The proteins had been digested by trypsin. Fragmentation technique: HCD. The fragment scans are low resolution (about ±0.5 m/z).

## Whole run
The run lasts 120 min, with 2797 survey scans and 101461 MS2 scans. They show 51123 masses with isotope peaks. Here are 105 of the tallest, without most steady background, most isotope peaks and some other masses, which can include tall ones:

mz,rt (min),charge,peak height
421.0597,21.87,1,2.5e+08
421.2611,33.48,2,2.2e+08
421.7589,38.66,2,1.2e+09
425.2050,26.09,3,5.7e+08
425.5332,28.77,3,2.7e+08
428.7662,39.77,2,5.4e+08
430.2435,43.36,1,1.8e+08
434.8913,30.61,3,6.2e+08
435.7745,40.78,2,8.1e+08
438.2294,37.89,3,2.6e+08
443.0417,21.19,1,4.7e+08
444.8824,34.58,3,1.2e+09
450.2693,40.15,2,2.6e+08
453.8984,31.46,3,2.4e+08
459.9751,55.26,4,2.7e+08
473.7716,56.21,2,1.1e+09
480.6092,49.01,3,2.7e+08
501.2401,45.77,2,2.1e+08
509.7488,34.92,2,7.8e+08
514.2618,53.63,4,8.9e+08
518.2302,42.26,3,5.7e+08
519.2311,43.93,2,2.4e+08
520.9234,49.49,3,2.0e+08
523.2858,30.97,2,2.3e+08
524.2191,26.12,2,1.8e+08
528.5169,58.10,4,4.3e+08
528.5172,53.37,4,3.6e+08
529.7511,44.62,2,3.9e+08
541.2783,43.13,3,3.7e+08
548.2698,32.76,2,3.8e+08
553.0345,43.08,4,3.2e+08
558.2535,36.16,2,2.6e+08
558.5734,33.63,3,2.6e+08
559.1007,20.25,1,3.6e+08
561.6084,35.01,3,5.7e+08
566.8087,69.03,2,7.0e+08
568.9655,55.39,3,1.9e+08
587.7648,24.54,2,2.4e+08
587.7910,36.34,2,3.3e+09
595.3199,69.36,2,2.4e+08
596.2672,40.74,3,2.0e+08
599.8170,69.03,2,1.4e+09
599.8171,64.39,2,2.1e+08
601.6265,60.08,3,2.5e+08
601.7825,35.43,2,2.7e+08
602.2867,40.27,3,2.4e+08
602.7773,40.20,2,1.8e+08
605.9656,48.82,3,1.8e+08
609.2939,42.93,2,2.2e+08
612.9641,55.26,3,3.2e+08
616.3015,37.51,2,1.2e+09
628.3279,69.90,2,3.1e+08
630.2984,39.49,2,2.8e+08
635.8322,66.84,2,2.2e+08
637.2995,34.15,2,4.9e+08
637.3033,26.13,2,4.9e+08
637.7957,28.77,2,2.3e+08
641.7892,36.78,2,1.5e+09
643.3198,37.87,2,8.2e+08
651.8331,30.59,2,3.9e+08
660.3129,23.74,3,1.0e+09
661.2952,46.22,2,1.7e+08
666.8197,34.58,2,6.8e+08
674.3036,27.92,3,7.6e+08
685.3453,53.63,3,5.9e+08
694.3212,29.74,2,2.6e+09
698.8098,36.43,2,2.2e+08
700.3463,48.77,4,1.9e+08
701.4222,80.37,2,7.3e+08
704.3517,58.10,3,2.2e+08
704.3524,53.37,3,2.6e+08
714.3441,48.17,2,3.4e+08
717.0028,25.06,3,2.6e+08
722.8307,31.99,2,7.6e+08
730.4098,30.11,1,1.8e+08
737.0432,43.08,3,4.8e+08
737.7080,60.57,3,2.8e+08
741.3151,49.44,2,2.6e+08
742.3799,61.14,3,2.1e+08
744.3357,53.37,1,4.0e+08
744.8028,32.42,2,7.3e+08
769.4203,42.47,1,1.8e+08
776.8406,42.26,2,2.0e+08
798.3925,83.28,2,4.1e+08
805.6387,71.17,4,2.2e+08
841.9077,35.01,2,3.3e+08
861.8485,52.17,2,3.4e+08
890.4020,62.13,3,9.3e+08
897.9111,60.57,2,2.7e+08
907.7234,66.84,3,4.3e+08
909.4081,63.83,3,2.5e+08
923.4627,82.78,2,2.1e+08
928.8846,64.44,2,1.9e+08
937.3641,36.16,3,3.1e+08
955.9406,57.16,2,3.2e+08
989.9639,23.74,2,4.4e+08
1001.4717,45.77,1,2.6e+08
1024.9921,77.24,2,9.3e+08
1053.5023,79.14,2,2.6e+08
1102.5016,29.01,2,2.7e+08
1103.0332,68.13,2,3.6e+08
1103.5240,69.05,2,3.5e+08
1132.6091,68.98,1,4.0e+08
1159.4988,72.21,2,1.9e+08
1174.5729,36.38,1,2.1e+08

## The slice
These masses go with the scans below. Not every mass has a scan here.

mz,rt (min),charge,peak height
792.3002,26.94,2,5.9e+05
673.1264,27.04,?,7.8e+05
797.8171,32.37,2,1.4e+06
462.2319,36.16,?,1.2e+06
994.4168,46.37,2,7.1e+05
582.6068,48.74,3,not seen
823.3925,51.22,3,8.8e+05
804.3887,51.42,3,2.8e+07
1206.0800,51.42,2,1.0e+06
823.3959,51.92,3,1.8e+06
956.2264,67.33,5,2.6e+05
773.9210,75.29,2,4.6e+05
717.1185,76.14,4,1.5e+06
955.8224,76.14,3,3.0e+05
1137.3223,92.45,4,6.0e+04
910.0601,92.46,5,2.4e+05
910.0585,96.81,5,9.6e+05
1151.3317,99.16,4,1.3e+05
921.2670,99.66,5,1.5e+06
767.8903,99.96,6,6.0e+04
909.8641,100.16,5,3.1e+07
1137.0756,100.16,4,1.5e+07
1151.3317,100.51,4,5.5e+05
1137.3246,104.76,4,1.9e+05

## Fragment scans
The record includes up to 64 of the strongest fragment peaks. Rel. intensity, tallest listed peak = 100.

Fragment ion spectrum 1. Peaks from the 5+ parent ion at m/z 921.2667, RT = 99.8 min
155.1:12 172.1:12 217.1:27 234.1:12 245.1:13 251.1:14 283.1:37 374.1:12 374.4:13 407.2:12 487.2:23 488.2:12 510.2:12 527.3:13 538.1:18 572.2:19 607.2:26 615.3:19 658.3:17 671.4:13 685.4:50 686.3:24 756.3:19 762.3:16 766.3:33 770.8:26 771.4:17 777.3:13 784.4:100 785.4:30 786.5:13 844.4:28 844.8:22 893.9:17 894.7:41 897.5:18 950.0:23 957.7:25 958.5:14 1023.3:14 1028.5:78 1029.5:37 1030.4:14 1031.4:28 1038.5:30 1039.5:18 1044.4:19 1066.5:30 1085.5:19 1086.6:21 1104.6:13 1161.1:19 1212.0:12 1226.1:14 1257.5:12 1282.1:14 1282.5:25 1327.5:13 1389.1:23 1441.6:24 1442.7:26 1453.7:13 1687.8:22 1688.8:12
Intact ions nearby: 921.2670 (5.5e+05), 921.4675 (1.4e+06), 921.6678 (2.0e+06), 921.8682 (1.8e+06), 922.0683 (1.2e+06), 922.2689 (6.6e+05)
Labelled peaks:
251.1: b2
510.2: a5
538.1: b5
607.2: y9^2+
658.3: y5
685.4: b6
686.3: b6 13C
766.3: b7-H2O
770.8: y12^2+
784.4: b7
785.4: b7 13C
844.4: y13^2+
893.9: y14^2+
1028.5: y8
1029.5: y8 13C
1066.5: b10
1161.1: y18^2+
1282.1: y20^2+
1441.6: y11
1442.7: y11 13C
1687.8: y13
1688.8: y13 13C
Candidate: LHTDAFVPGQPFELQFLVLENEYQVFVNNK(+57.02)PIC(+57.02)QFAHR
Probability correct: 65%
Alternatives: LHTDAFVPGQPFELQFLVLENEYQVFVNNKPIC(+57.02)QFAH(+57.02)R (confidence 10%); other (confidence 25%)
Localization is not certain.

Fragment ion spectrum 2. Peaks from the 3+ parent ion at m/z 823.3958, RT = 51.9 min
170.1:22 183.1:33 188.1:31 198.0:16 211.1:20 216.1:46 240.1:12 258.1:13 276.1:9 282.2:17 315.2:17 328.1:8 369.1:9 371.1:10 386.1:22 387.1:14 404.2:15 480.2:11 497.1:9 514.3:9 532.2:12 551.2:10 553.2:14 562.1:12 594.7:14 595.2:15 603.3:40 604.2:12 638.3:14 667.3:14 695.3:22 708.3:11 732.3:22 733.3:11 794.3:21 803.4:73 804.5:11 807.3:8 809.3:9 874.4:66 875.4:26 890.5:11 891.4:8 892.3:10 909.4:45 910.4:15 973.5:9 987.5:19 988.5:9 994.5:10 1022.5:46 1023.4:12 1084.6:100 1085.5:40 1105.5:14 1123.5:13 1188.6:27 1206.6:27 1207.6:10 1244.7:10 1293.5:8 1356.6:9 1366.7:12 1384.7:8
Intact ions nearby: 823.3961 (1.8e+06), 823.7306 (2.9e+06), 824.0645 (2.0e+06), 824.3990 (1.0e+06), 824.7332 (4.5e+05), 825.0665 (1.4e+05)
Labelled peaks:
188.1: a2
198.0: b2-H2O
216.1: b2
258.1: y2-H2O
276.1: y2
315.2: b3
386.1: b4
404.2: y3
514.3: y4-H2O
532.2: y4
553.2: b11-H2O^2+
562.1: b11^2+
603.3: y5
604.2: y5 13C
667.3: a7
695.3: b7
732.3: y6
733.3: y6 13C
794.3: b8
803.4: y7
804.5: y7 13C
874.4: y8
875.4: y8 13C
909.4: b9
910.4: b9 13C
987.5: y9
988.5: y9 13C
994.5: a10
1022.5: b10
1023.4: b10 13C
1084.6: y10
1085.5: y10 13C
1123.5: b11
1206.6: b12-H2O
1207.6: b12-H2O 13C
1244.7: y11
1384.7: b13
Candidate: (+57.02)-SAVAGDHVDLTTC(+57.02)PLAAEAQQEK
Probability correct: 60%
Alternatives: other (confidence 40%)

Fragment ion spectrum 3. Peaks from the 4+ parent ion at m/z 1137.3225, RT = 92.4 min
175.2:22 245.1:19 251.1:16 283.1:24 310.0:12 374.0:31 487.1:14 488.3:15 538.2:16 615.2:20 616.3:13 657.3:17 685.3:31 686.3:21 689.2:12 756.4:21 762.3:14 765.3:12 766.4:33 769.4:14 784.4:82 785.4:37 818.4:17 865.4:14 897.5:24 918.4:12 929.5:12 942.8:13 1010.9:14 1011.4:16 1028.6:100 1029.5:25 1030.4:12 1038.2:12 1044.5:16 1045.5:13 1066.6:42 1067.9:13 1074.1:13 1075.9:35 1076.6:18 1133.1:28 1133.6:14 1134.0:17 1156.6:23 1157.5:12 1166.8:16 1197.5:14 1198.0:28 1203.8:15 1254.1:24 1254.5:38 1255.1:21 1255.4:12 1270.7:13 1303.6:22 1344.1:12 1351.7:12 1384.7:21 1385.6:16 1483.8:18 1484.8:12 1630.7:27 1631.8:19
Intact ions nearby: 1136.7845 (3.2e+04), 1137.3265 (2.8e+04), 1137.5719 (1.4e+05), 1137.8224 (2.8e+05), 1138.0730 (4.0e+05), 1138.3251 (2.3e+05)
Labelled peaks:
175.2: y1
251.1: b2
538.2: b5
657.3: a6
685.3: b6
756.4: a7
766.4: b7-H2O
784.4: b7
785.4: b7 13C
818.4: y6
929.5: y15^2+
1028.6: y8
1029.5: y8 13C
1066.6: b10
1075.9: y17^2+
1156.6: y9
1157.5: y9 13C
1197.5: y19^2+
1203.8: y29^3+
1254.5: y20^2+
1270.7: y10
1303.6: y21^2+
1384.7: y11
1385.6: y11 13C
1483.8: y12
1484.8: y12 13C
1630.7: y13
1631.8: y13 13C
Candidate: LHTDAFVPGQPFELQFLVLEN(+0.98)EYQVFVNNKPIC(+57.02)QFAHR
Probability correct: 80%
Alternatives: LHTDAFVPGQPFELQFLVLENEYQ(+0.98)VFVNNKPIC(+57.02)QFAHR (confidence 5%)
Localization is not certain.

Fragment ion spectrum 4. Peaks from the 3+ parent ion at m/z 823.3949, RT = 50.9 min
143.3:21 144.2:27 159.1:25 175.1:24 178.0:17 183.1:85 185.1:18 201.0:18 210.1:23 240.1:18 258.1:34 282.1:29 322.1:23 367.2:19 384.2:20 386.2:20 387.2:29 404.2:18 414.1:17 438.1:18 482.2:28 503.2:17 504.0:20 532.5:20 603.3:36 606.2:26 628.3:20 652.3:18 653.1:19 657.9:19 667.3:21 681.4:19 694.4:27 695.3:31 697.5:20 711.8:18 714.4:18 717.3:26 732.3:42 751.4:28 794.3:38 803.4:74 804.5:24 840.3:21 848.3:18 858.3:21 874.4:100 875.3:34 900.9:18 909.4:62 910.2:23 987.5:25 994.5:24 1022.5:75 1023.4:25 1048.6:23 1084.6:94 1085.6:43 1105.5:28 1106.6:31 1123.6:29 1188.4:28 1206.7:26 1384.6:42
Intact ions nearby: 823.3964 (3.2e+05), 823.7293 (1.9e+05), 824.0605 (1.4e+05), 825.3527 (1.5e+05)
Labelled peaks:
159.1: b2
240.1: b3-H2O
258.1: b3
386.2: b5
387.2: y3-NH3
404.2: y3
603.3: y5
667.3: a7
695.3: b7
714.4: y6-H2O or y19^3+
732.3: y6
794.3: b8
803.4: y7
804.5: y7 13C
874.4: y8
875.3: y8 13C
909.4: b9
910.2: b9 13C
987.5: y9
1022.5: b10
1023.4: b10 13C
1084.6: y10
1085.6: y10 13C
1105.5: b11-H2O
1123.6: b11
1384.6: b13
Candidate: SAVAGDH(+57.02)VDLTTC(+57.02)PLAAEAQQEK
Probability correct: 50%
Alternatives: SAVAGD(+57.02)HVDLTTC(+57.02)PLAAEAQQEK (confidence 20%); other (confidence 30%)
Localization is not certain.

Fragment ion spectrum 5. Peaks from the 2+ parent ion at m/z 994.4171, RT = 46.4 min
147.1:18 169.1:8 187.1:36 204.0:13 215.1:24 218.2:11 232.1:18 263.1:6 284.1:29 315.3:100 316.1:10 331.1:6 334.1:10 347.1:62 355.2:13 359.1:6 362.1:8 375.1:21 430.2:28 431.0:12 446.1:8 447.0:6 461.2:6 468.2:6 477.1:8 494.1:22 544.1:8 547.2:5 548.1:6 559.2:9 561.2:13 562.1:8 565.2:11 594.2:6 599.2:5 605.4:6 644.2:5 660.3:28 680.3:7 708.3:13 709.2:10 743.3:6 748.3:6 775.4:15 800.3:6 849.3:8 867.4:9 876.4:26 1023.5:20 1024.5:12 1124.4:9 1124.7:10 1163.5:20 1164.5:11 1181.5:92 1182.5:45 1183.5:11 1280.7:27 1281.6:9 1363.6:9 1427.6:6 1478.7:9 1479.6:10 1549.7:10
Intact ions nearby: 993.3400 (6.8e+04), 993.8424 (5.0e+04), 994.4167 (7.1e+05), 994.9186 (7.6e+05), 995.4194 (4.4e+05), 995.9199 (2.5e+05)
Labelled peaks:
147.1: y1
187.1: a2
215.1: b2
218.2: y2
315.3: y3
347.1: a3
375.1: b3
430.2: y4
446.1: b4
544.1: b5-NH3
559.2: y5
561.2: b5
660.3: y6
680.3: a6
708.3: b6
775.4: y7
876.4: y8
1023.5: y9
1024.5: y9 13C
1124.4: y10
1163.5: y11-H2O
1181.5: y11
1182.5: y11 13C
1280.7: y12
1281.6: y12 13C
1427.6: y13
Candidate: DVC(+57.02)ADM(+15.99)VGTFTDTEDPAK
Probability correct: 99%

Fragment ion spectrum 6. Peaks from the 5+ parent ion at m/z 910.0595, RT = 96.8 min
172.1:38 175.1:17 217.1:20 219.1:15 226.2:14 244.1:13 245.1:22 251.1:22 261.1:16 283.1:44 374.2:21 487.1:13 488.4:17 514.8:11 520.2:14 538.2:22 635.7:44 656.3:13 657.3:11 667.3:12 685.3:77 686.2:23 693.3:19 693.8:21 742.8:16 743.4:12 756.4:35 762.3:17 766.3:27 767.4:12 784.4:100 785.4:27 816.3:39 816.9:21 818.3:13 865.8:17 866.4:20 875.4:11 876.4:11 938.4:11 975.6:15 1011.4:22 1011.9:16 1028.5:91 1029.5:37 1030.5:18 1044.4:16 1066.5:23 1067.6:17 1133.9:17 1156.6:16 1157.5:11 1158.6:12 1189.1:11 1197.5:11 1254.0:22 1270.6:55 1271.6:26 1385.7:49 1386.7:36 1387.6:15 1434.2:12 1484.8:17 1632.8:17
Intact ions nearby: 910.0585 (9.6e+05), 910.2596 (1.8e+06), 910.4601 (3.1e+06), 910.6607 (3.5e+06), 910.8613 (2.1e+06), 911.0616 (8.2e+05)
Labelled peaks:
175.1: y1
251.1: b2
514.8: y8^2+
520.2: b5-H2O
538.2: b5
635.7: y10^2+
656.3: b12^2+
667.3: b6-H2O
685.3: b6
686.2: b6 13C
693.3: y11^2+
742.8: y12^2+
766.3: b7-H2O
767.4: b7-H2O 13C
784.4: b7
785.4: b7 13C
816.3: y13^2+
818.3: y6
938.4: b9
1028.5: y8
1029.5: y8 13C
1066.5: b10
1067.6: b10 13C
1156.6: y9
1157.5: y9 13C
1197.5: y19^2+
1270.6: y10
1271.6: y10 13C
1385.7: y11
1386.7: y11 13C
1434.2: y23^2+
1484.8: y12
Candidate: LHTDAFVPGQPFELQFLVLENEYQVFVN(+0.98)NKPIC(+57.02)QFAHR
Probability correct: 80%
Alternatives: LHTDAFVPGQPFELQFLVLENEYQVFVNN(+0.98)KPIC(+57.02)QFAHR (confidence 15%)
Localization is not certain.

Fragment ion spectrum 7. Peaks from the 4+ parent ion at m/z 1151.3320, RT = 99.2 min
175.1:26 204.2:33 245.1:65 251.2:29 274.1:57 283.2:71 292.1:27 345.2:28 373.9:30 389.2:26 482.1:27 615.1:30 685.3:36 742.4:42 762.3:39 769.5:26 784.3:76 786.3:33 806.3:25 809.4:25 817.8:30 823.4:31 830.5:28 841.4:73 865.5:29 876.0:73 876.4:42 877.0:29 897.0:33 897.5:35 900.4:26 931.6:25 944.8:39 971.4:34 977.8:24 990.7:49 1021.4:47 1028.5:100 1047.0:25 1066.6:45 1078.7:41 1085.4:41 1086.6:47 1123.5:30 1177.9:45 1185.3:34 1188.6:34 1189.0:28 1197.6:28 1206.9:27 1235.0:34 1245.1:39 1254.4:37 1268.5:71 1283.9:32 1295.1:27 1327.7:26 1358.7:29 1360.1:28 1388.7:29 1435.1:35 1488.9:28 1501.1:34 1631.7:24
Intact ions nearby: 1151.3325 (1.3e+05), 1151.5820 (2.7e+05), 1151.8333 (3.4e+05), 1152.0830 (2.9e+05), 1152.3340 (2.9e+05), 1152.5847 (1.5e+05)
Labelled peaks:
175.1: y1
251.2: b2
685.3: b6
742.4: y12^2+
784.3: b7
865.5: y14^2+
931.6: y7
1028.5: y8
1066.6: b10
1197.6: y19^2+
1358.7: b34^3+
1360.1: y22^2+
Candidate: LHTDAFVPGQPFE(+57.02)LQFLVLENEYQVFVNNKPIC(+57.02)QFAHR
Probability correct: 10%
Alternatives: LHTDAFVPGQPFELQFLVLENE(+57.02)YQVFVNNKPIC(+57.02)QFAHR (confidence 10%); LHTDAFVPGQPFELQFLVLE(+57.02)NEYQVFVNNKPIC(+57.02)QFAHR (confidence 5%); other (confidence 75%)
Localization is not certain.

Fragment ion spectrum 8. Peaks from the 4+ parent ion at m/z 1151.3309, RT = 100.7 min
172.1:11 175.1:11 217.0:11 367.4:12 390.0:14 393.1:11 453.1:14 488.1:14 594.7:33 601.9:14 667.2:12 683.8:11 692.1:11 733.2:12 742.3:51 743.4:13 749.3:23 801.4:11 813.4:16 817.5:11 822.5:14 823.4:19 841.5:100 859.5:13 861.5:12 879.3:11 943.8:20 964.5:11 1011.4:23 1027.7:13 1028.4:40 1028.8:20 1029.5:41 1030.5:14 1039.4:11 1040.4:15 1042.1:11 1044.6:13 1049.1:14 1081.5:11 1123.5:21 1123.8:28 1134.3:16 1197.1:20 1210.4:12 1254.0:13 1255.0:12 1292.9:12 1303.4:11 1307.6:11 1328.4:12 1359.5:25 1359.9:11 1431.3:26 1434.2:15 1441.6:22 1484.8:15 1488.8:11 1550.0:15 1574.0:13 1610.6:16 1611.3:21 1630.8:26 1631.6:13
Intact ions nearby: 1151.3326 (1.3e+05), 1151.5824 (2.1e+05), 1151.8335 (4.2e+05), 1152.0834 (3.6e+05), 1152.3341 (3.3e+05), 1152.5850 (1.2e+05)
Labelled peaks:
175.1: y1
742.3: b6
743.4: b6 13C
801.4: y6-NH3
823.4: b7-H2O
841.5: b7
1011.4: y8-NH3 or y16^2+
1028.4: y8
1049.1: b18^2+
1123.5: b10
1197.1: y19^2+
1254.0: y20^2+
1303.4: y21^2+
1359.5: y22^2+
1431.3: b36^3+
1630.8: y13
1631.6: y13 13C
Candidate: LH(+57.02)TDAFVPGQPFELQFLVLENEYQVFVNNKPIC(+57.02)QFAHR
Probability correct: 25%
Alternatives: LHTD(+57.02)AFVPGQPFELQFLVLENEYQVFVNNKPIC(+57.02)QFAHR (confidence 5%); (+57.02)-LHTDAFVPGQPFELQFLVLENEYQVFVNNKPIC(+57.02)QFAHR (confidence 5%); other (confidence 65%)
Localization is not certain.

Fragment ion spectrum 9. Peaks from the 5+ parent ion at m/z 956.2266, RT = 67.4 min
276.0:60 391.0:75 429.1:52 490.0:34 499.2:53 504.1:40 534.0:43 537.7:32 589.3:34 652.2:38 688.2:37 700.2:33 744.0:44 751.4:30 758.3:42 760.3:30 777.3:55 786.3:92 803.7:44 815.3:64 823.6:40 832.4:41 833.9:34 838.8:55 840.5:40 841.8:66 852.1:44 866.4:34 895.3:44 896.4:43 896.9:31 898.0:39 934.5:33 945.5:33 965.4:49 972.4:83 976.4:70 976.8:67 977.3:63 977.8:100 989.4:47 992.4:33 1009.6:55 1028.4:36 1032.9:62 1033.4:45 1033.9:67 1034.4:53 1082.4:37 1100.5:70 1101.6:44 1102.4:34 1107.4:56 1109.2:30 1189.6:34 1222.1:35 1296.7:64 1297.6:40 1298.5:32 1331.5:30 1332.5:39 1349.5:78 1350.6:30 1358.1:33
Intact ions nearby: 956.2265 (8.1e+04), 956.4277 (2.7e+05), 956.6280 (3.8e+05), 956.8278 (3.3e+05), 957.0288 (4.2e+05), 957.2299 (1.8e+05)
Labelled peaks:
429.1: y4
589.3: y5
786.3: b6
832.4: y7
898.0: b14^2+
945.5: y8
972.4: b7
1100.5: b8
1101.6: b8 13C
1189.6: y10
1222.1: b19^2+
1296.7: b10
1297.6: b10 13C
1349.5: y11
1350.6: y11 13C
Candidate: YHDRDVWKPVPC(+57.02)QIC(+57.02)VC(+57.02)DNGNVLC(+57.02)DDVIC(+57.02)DELKDC(+57.02)PNAK
Probability correct: 99%

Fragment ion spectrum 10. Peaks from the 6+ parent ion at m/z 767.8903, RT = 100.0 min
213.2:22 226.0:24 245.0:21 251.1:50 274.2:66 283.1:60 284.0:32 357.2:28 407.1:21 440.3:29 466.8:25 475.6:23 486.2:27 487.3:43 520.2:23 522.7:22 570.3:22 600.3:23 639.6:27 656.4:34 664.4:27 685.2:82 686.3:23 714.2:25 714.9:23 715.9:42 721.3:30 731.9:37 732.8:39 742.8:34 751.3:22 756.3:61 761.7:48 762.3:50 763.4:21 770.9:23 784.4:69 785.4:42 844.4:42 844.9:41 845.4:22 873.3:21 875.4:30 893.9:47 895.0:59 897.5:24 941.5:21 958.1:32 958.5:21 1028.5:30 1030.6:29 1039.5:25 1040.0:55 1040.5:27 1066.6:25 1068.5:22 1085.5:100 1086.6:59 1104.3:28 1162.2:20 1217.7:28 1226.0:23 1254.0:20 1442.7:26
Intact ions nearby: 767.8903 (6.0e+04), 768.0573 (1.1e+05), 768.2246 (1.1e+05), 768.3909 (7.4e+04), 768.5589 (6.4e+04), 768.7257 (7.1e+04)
Labelled peaks: nothing assigned
Candidate: unidentified

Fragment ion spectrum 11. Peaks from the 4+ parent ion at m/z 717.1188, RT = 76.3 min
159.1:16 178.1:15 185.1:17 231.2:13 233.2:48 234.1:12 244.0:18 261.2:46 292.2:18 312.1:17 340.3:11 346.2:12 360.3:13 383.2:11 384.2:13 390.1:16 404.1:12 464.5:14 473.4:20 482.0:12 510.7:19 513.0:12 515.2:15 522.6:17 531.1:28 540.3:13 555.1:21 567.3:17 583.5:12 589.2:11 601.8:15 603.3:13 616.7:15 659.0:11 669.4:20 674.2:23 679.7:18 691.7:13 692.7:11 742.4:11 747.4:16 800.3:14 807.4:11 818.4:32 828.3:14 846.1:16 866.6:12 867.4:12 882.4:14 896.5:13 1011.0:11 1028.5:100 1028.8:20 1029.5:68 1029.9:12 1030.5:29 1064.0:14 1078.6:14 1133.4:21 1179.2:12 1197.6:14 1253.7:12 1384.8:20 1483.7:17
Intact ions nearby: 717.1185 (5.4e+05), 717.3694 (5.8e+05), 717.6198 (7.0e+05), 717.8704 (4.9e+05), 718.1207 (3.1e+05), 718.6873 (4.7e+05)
Labelled peaks:
233.2: a2
261.2: b2
312.1: y2
360.3: b3
383.2: y3
473.4: b4
742.4: y12^2+
800.3: y6-H2O
818.4: y6
1011.0: y16^2+
1028.5: y8
1253.7: y20^2+ or y10-NH3
1384.8: y11
1483.7: y12
Candidate: FLVLENEYQVFVNNKPIC(+57.02)QFAHR
Probability correct: 90%

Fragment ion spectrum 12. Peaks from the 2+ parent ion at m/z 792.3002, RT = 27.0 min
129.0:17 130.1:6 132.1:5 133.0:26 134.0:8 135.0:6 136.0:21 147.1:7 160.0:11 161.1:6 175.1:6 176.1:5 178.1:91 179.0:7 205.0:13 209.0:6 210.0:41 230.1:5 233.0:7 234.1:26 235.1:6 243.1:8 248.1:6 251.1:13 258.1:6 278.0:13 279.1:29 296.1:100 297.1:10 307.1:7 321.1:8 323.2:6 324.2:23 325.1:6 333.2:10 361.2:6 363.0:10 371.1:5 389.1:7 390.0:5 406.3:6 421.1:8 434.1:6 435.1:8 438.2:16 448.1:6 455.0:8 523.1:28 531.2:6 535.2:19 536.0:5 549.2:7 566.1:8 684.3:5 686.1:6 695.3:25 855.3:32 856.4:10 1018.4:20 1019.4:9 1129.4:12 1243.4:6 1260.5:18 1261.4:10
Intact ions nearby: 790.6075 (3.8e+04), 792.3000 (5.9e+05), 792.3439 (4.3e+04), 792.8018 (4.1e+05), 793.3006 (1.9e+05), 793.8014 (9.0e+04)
Labelled peaks:
129.0: y1-H2O
133.0: a1
136.0: immonium Y
147.1: y1
234.1: y2
296.1: a2
307.1: b2-NH3
324.2: b2
333.2: y3
421.1: b3-NH3
438.2: b3
448.1: y4
535.2: y5
536.0: y5 13C
549.2: b4-NH3
566.1: b4
695.3: y6
855.3: y7
856.4: y7 13C
1018.4: y8
1019.4: y8 13C
1129.4: y9-NH3
1243.4: y10-NH3
1260.5: y10
1261.4: y10 13C
Candidate: C(+57.02)YNQYC(+57.02)C(+57.02)SDVSK
Probability correct: 99%

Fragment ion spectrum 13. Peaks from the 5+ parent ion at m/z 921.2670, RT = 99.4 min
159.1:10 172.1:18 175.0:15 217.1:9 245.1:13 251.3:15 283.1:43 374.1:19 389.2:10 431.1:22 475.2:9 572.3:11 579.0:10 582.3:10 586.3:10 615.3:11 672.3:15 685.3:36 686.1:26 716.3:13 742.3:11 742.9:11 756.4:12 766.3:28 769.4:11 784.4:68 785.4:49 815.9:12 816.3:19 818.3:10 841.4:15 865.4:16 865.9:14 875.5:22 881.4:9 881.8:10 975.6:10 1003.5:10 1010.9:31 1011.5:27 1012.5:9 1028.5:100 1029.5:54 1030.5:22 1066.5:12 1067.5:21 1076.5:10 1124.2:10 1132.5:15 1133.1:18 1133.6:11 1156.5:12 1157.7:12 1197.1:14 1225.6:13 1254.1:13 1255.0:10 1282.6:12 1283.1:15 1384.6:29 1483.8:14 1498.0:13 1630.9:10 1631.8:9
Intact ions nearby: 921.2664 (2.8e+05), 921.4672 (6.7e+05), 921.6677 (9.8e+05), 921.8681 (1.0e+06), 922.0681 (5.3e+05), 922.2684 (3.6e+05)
Labelled peaks:
175.0: y1
251.3: b2
579.0: y9^2+
582.3: b11^2+
685.3: b6
742.3: y12^2+
756.4: a7
766.3: b7-H2O
784.4: b7
815.9: y13^2+
818.3: y6
865.4: y14^2+
881.4: b8
1010.9: y16^2+
1028.5: y8
1029.5: y8 13C
1066.5: b10
1132.5: y18^2+
1156.5: y9
1225.6: y19^2+
1384.6: y11
1483.8: y12
1630.9: y13
1631.8: y13 13C
Candidate: LHTDAFVPGQPFELQFLVLE(+57.02)NEYQVFVNNKPIC(+57.02)QFAHR
Probability correct: 50%
Alternatives: LHTDAFVPGQPFE(+57.02)LQFLVLENEYQVFVNNKPIC(+57.02)QFAHR (confidence 15%); LHTDAFVPGQPFELQFLVLENE(+57.02)YQVFVNNKPIC(+57.02)QFAHR (confidence 5%); other (confidence 30%)
Localization is not certain.

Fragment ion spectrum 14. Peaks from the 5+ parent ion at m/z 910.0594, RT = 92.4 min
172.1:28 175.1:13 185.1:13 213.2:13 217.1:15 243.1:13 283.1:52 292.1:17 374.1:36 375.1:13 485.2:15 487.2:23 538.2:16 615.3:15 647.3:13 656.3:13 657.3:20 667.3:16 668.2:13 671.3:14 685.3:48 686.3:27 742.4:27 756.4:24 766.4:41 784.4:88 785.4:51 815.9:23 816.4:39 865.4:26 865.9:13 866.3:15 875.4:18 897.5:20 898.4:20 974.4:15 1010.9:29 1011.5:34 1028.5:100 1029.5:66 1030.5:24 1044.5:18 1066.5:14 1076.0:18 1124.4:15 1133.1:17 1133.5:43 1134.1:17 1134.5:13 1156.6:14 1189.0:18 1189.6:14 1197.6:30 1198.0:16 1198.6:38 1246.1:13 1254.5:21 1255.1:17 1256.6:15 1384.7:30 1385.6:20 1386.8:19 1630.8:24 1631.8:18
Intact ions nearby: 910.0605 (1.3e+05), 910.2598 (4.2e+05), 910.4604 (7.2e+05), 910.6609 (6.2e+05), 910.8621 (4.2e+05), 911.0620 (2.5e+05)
Labelled peaks:
175.1: y1
538.2: b5
656.3: b12^2+
657.3: a6
667.3: b6-H2O
685.3: b6
686.3: b6 13C
756.4: a7
766.4: b7-H2O
784.4: b7
785.4: b7 13C
816.4: y13^2+
865.9: y14^2+
1011.5: y16^2+ or y8-NH3
1028.5: y8
1029.5: y8 13C
1066.5: b10
1076.0: y17^2+
1156.6: y9
1197.6: y19^2+
1198.6: b21^2+
Candidate: LHTDAFVPGQPFELQFLVLENEYQVFVNN(+0.98)KPIC(+57.02)QFAHR
Probability correct: 30%
Alternatives: LHTDAFVPGQPFELQFLVLENEYQVFVN(+0.98)NKPIC(+57.02)QFAHR (confidence 20%); LHTDAFVPGQPFELQFLVLENEYQ(+0.98)VFVNNKPIC(+57.02)QFAHR (confidence 20%); LHTDAFVPGQPFELQFLVLEN(+0.98)EYQVFVNNKPIC(+57.02)QFAHR (confidence 15%); other (confidence 15%)
Localization is not certain.

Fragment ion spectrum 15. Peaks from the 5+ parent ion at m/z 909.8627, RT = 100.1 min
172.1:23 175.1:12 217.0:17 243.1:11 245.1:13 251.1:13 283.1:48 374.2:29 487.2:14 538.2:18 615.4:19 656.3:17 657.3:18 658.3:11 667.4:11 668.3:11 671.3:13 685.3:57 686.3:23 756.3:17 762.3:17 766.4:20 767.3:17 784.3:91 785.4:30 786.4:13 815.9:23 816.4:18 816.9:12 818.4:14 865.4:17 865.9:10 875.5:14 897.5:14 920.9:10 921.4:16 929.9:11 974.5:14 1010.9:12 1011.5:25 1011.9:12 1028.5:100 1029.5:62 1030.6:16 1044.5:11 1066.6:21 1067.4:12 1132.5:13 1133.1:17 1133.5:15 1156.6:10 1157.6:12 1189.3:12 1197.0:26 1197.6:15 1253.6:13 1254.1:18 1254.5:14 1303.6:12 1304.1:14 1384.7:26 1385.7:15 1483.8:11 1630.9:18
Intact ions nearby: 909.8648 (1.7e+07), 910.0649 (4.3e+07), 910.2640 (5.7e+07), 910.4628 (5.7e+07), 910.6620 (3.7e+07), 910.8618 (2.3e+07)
Compared with scan 11, the neutral mass is about 1679.83 Da heavier. The peaks in common include scan 11's y6, y8, y11 and y12.
Labelled peaks:
175.1: y1
251.1: b2
538.2: b5
657.3: a6
667.4: b6-H2O
685.3: b6
686.3: b6 13C
766.4: b7-H2O
784.3: b7
785.4: b7 13C
818.4: y6
865.4: y14^2+
1028.5: y8
1029.5: y8 13C
1066.6: b10
1067.4: b10 13C
1132.5: y18^2+ or b20-H2O^2+
1156.6: y9
1197.0: y19^2+
1253.6: y20^2+ or y10-NH3
1303.6: y21^2+
1384.7: y11
1385.7: y11 13C
1483.8: y12
1630.9: y13
Candidate: LHTDAFVPGQPFELQFLVLENEYQVFVNNKPIC(+57.02)QFAHR
Probability correct: 99%

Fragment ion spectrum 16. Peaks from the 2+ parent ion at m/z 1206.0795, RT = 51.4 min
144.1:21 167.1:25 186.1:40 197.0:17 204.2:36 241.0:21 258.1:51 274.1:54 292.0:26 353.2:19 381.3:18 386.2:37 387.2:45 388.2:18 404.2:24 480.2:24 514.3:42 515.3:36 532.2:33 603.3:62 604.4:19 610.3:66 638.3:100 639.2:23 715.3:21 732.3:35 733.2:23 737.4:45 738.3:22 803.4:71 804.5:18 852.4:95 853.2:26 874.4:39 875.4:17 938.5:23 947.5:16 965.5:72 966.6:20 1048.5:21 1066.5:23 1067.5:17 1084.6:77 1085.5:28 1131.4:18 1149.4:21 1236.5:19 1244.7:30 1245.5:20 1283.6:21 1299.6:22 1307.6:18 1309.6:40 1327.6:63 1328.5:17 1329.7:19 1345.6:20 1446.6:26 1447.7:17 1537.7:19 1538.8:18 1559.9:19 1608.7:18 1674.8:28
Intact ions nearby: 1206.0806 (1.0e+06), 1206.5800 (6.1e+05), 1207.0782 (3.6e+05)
Labelled peaks:
258.1: b3
386.2: b5
387.2: y3-NH3
404.2: y3
514.3: y4-H2O
532.2: y4
603.3: y5
604.4: y5 13C
610.3: a7
638.3: b7
639.2: b7 13C
715.3: y6-NH3
732.3: y6
737.4: b8
738.3: b8 13C
803.4: y7
804.5: y7 13C
852.4: b9
853.2: b9 13C
874.4: y8
875.4: y8 13C
947.5: b10-H2O
965.5: b10
966.6: b10 13C
1048.5: b11-H2O
1066.5: b11
1084.6: y10
1085.5: y10 13C
1149.4: b12-H2O
1244.7: y11
1245.5: y11 13C
1299.6: a13
1309.6: b13-H2O
1327.6: b13
1328.5: b13 13C
1345.6: y12
1446.6: y13
1447.7: y13 13C
1537.7: b15
1538.8: b15 13C
1559.9: y14
1608.7: b16
1674.8: y15
Candidate: SAVAGDHVDLTTC(+57.02)PLAAEAQQEK
Probability correct: 99%

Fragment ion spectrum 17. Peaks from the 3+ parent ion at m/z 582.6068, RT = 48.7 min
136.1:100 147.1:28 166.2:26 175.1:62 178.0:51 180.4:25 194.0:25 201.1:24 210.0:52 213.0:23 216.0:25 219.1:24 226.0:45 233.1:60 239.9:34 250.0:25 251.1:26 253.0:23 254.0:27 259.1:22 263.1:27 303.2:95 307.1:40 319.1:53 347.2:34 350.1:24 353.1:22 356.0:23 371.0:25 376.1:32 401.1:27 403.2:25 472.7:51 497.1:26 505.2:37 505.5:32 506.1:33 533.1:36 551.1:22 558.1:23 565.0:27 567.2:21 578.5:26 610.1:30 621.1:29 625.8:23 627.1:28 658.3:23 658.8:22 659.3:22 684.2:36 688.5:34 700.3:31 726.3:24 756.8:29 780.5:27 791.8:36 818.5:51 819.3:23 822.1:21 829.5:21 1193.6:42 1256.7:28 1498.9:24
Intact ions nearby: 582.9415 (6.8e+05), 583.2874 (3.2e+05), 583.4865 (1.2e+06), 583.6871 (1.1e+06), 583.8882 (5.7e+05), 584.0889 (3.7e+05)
Labelled peaks:
136.1: immonium Y
147.1: y1
254.0: b4^2+ or y4^2+
350.1: b3
621.1: y12^2+ or b12^2+
756.8: b14^2+ or y14^2+
791.8: y15^2+
Candidate: YADRSGNSSSSQK(+57.02)SSK
Probability correct: 15%
Alternatives: TSNQDISASSQNHQTK (confidence 15%); (+57.02)-YADRSGNSSSSQKSSK (confidence 10%); other (confidence 60%)

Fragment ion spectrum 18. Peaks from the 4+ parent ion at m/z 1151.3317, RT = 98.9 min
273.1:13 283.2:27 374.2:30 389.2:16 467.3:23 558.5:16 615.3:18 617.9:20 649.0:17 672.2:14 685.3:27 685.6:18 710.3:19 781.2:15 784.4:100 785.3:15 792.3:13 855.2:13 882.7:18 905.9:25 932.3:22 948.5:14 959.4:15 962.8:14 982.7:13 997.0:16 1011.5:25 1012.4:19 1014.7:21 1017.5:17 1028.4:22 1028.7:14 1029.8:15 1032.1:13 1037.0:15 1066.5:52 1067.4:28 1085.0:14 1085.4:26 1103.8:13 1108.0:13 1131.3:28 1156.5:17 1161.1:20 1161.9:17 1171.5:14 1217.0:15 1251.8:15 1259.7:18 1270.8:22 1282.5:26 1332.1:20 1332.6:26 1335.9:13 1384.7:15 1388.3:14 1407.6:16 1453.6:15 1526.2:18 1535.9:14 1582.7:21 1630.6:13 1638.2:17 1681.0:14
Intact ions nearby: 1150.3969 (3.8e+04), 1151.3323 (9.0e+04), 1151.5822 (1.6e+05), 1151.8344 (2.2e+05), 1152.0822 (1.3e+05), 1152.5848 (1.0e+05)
Relative to scan 15, the neutral mass is about 57.02 Da heavier. Recurring here: that scan's b6, b7, b10, y8, y9 and y11. Shifted by that mass, divided by the ion's charge: that scan's y21^2+ to 1332.1.
Labelled peaks:
467.3: b4
685.3: b6
784.4: b7
785.3: b7 13C
855.2: y20^3+
1028.4: y8
1066.5: b10
1067.4: b10 13C
1156.5: y9
1161.1: y18^2+
1332.1: y21^2+
1384.7: y11
1388.3: y22^2+
1526.2: y24^2+
Candidate: LHTDAFVPGQPFELQFLVLENE(+57.02)YQVFVNNKPIC(+57.02)QFAHR
Probability correct: 55%
Alternatives: LHTDAFVPGQPFELQFLVLE(+57.02)NEYQVFVNNKPIC(+57.02)QFAHR (confidence 10%); other (confidence 35%)
Localization is not certain.

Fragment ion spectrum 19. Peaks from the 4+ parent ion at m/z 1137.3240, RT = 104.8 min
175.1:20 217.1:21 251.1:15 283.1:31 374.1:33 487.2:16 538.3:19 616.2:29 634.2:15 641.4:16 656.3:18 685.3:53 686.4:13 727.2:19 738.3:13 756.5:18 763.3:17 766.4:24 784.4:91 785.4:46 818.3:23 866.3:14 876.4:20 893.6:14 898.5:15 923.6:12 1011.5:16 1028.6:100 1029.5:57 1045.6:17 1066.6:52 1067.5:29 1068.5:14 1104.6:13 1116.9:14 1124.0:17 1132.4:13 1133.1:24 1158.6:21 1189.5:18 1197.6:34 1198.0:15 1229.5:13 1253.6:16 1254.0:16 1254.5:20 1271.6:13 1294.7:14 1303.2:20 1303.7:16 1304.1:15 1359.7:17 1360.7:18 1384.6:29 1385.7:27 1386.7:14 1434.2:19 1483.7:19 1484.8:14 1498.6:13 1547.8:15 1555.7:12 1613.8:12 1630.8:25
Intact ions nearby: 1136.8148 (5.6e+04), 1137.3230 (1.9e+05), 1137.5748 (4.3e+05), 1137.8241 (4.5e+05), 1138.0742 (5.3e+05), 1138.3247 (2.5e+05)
Labelled peaks:
175.1: y1
251.1: b2
538.3: b5
641.4: y5-NH3
685.3: b6
686.4: b6 13C
766.4: b7-H2O
784.4: b7
785.4: b7 13C
818.3: y6
1011.5: y8-NH3 or y16^2+
1028.6: y8
1029.5: y8 13C
1066.6: b10
1067.5: b10 13C
1197.6: y19^2+
1253.6: y10-H2O
1271.6: y10
1294.7: y21-H2O^2+
1303.7: y21^2+
1385.7: y11
1386.7: y11 13C
1434.2: y23^2+
1613.8: y13-H2O
Candidate: LHTDAFVPGQPFELQFLVLENEYQVFVNN(+0.98)KPIC(+57.02)QFAHR
Probability correct: 35%
Alternatives: LHTDAFVPGQPFELQFLVLENEYQ(+0.98)VFVNNKPIC(+57.02)QFAHR (confidence 15%); LHTDAFVPGQPFELQFLVLENEYQVFVN(+0.98)NKPIC(+57.02)QFAHR (confidence 15%); LHTDAFVPGQPFELQFLVLEN(+0.98)EYQVFVNNKPIC(+57.02)QFAHR (confidence 15%); other (confidence 20%)
Localization is not certain.

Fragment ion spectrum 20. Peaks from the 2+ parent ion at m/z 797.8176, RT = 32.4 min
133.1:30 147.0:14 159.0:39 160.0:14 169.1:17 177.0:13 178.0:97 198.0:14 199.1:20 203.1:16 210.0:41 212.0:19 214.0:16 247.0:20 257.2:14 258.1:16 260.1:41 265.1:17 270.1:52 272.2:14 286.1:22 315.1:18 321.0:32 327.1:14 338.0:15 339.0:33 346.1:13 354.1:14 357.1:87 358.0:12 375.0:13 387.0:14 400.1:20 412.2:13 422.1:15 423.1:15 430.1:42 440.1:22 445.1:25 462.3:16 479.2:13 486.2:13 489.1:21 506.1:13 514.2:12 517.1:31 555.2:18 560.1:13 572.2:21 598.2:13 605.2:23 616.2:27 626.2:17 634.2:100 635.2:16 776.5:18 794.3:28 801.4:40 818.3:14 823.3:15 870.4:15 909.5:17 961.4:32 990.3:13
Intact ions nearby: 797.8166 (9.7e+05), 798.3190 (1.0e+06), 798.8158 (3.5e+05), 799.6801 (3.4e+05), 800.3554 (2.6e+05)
Labelled peaks:
177.0: y2
214.0: b3
257.2: a4
445.1: b5
605.2: b6
634.2: y7
635.2: y7 13C
794.3: y8
801.4: b8
961.4: b9
990.3: y10
Candidate: VGGAC(+57.02)C(+57.02)PVC(+57.02)PGDSTGT
Probability correct: 90%

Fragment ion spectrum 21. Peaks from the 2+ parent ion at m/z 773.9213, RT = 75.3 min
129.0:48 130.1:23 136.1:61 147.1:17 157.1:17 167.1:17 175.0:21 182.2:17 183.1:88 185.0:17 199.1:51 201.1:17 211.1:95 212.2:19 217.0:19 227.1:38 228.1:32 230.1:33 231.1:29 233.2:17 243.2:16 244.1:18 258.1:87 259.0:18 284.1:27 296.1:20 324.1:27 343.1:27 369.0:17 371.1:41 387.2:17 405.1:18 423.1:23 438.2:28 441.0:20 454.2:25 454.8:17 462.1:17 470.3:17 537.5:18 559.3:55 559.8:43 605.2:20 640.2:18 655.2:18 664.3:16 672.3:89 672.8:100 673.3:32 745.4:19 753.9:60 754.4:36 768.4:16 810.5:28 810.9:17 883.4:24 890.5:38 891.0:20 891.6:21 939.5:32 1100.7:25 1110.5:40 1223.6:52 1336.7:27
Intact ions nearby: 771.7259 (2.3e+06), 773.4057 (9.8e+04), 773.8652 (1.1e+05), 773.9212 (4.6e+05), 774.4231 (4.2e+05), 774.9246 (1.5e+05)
Labelled peaks:
129.0: y1-H2O
136.1: immonium Y
147.1: y1
183.1: a2
211.1: b2
296.1: a3
324.1: b3
387.2: y3-H2O
405.1: y3
605.2: y5
664.3: b6
768.4: y6
883.4: y7
1110.5: y9
1223.6: y10
1336.7: y11
Candidate: LPIINLDYSIEEK
Probability correct: 98%

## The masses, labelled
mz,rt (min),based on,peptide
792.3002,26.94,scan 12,C(+57.02)YNQYC(+57.02)C(+57.02)SDVSK
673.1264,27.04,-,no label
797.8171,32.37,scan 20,VGGAC(+57.02)C(+57.02)PVC(+57.02)PGDSTGT
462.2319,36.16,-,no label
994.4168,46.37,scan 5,DVC(+57.02)ADM(+15.99)VGTFTDTEDPAK
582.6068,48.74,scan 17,YADRSGNSSSSQK(+57.02)SSK (only a guess)
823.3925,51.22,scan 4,SAVAGDH(+57.02)VDLTTC(+57.02)PLAAEAQQEK (uncertain)
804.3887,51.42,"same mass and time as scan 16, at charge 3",SAVAGDHVDLTTC(+57.02)PLAAEAQQEK
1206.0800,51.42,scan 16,SAVAGDHVDLTTC(+57.02)PLAAEAQQEK
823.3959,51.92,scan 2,(+57.02)-SAVAGDHVDLTTC(+57.02)PLAAEAQQEK (uncertain)
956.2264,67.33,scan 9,YHDRDVWKPVPC(+57.02)QIC(+57.02)VC(+57.02)DNGNVLC(+57.02)DDVIC(+57.02)DELKDC(+57.02)PNAK
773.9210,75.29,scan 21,LPIINLDYSIEEK
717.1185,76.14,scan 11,FLVLENEYQVFVNNKPIC(+57.02)QFAHR
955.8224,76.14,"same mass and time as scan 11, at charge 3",FLVLENEYQVFVNNKPIC(+57.02)QFAHR
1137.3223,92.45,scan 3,LHTDAFVPGQPFELQFLVLEN(+0.98)EYQVFVNNKPIC(+57.02)QFAHR (site uncertain)
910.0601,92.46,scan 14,LHTDAFVPGQPFELQFLVLENEYQVFVNN(+0.98)KPIC(+57.02)QFAHR (only a guess)
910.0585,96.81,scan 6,LHTDAFVPGQPFELQFLVLENEYQVFVN(+0.98)NKPIC(+57.02)QFAHR (site uncertain)
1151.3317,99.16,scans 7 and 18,LHTDAFVPGQPFELQFLVLENE(+57.02)YQVFVNNKPIC(+57.02)QFAHR (uncertain)
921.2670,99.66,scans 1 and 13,LHTDAFVPGQPFELQFLVLENEYQVFVNNK(+57.02)PIC(+57.02)QFAHR (uncertain)
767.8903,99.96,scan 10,no label
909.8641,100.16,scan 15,LHTDAFVPGQPFELQFLVLENEYQVFVNNKPIC(+57.02)QFAHR
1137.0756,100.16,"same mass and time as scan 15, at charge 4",LHTDAFVPGQPFELQFLVLENEYQVFVNNKPIC(+57.02)QFAHR
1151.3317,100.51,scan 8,LH(+57.02)TDAFVPGQPFELQFLVLENEYQVFVNNKPIC(+57.02)QFAHR (only a guess)
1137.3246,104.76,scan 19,LHTDAFVPGQPFELQFLVLENEYQVFVNN(+0.98)KPIC(+57.02)QFAHR (only a guess)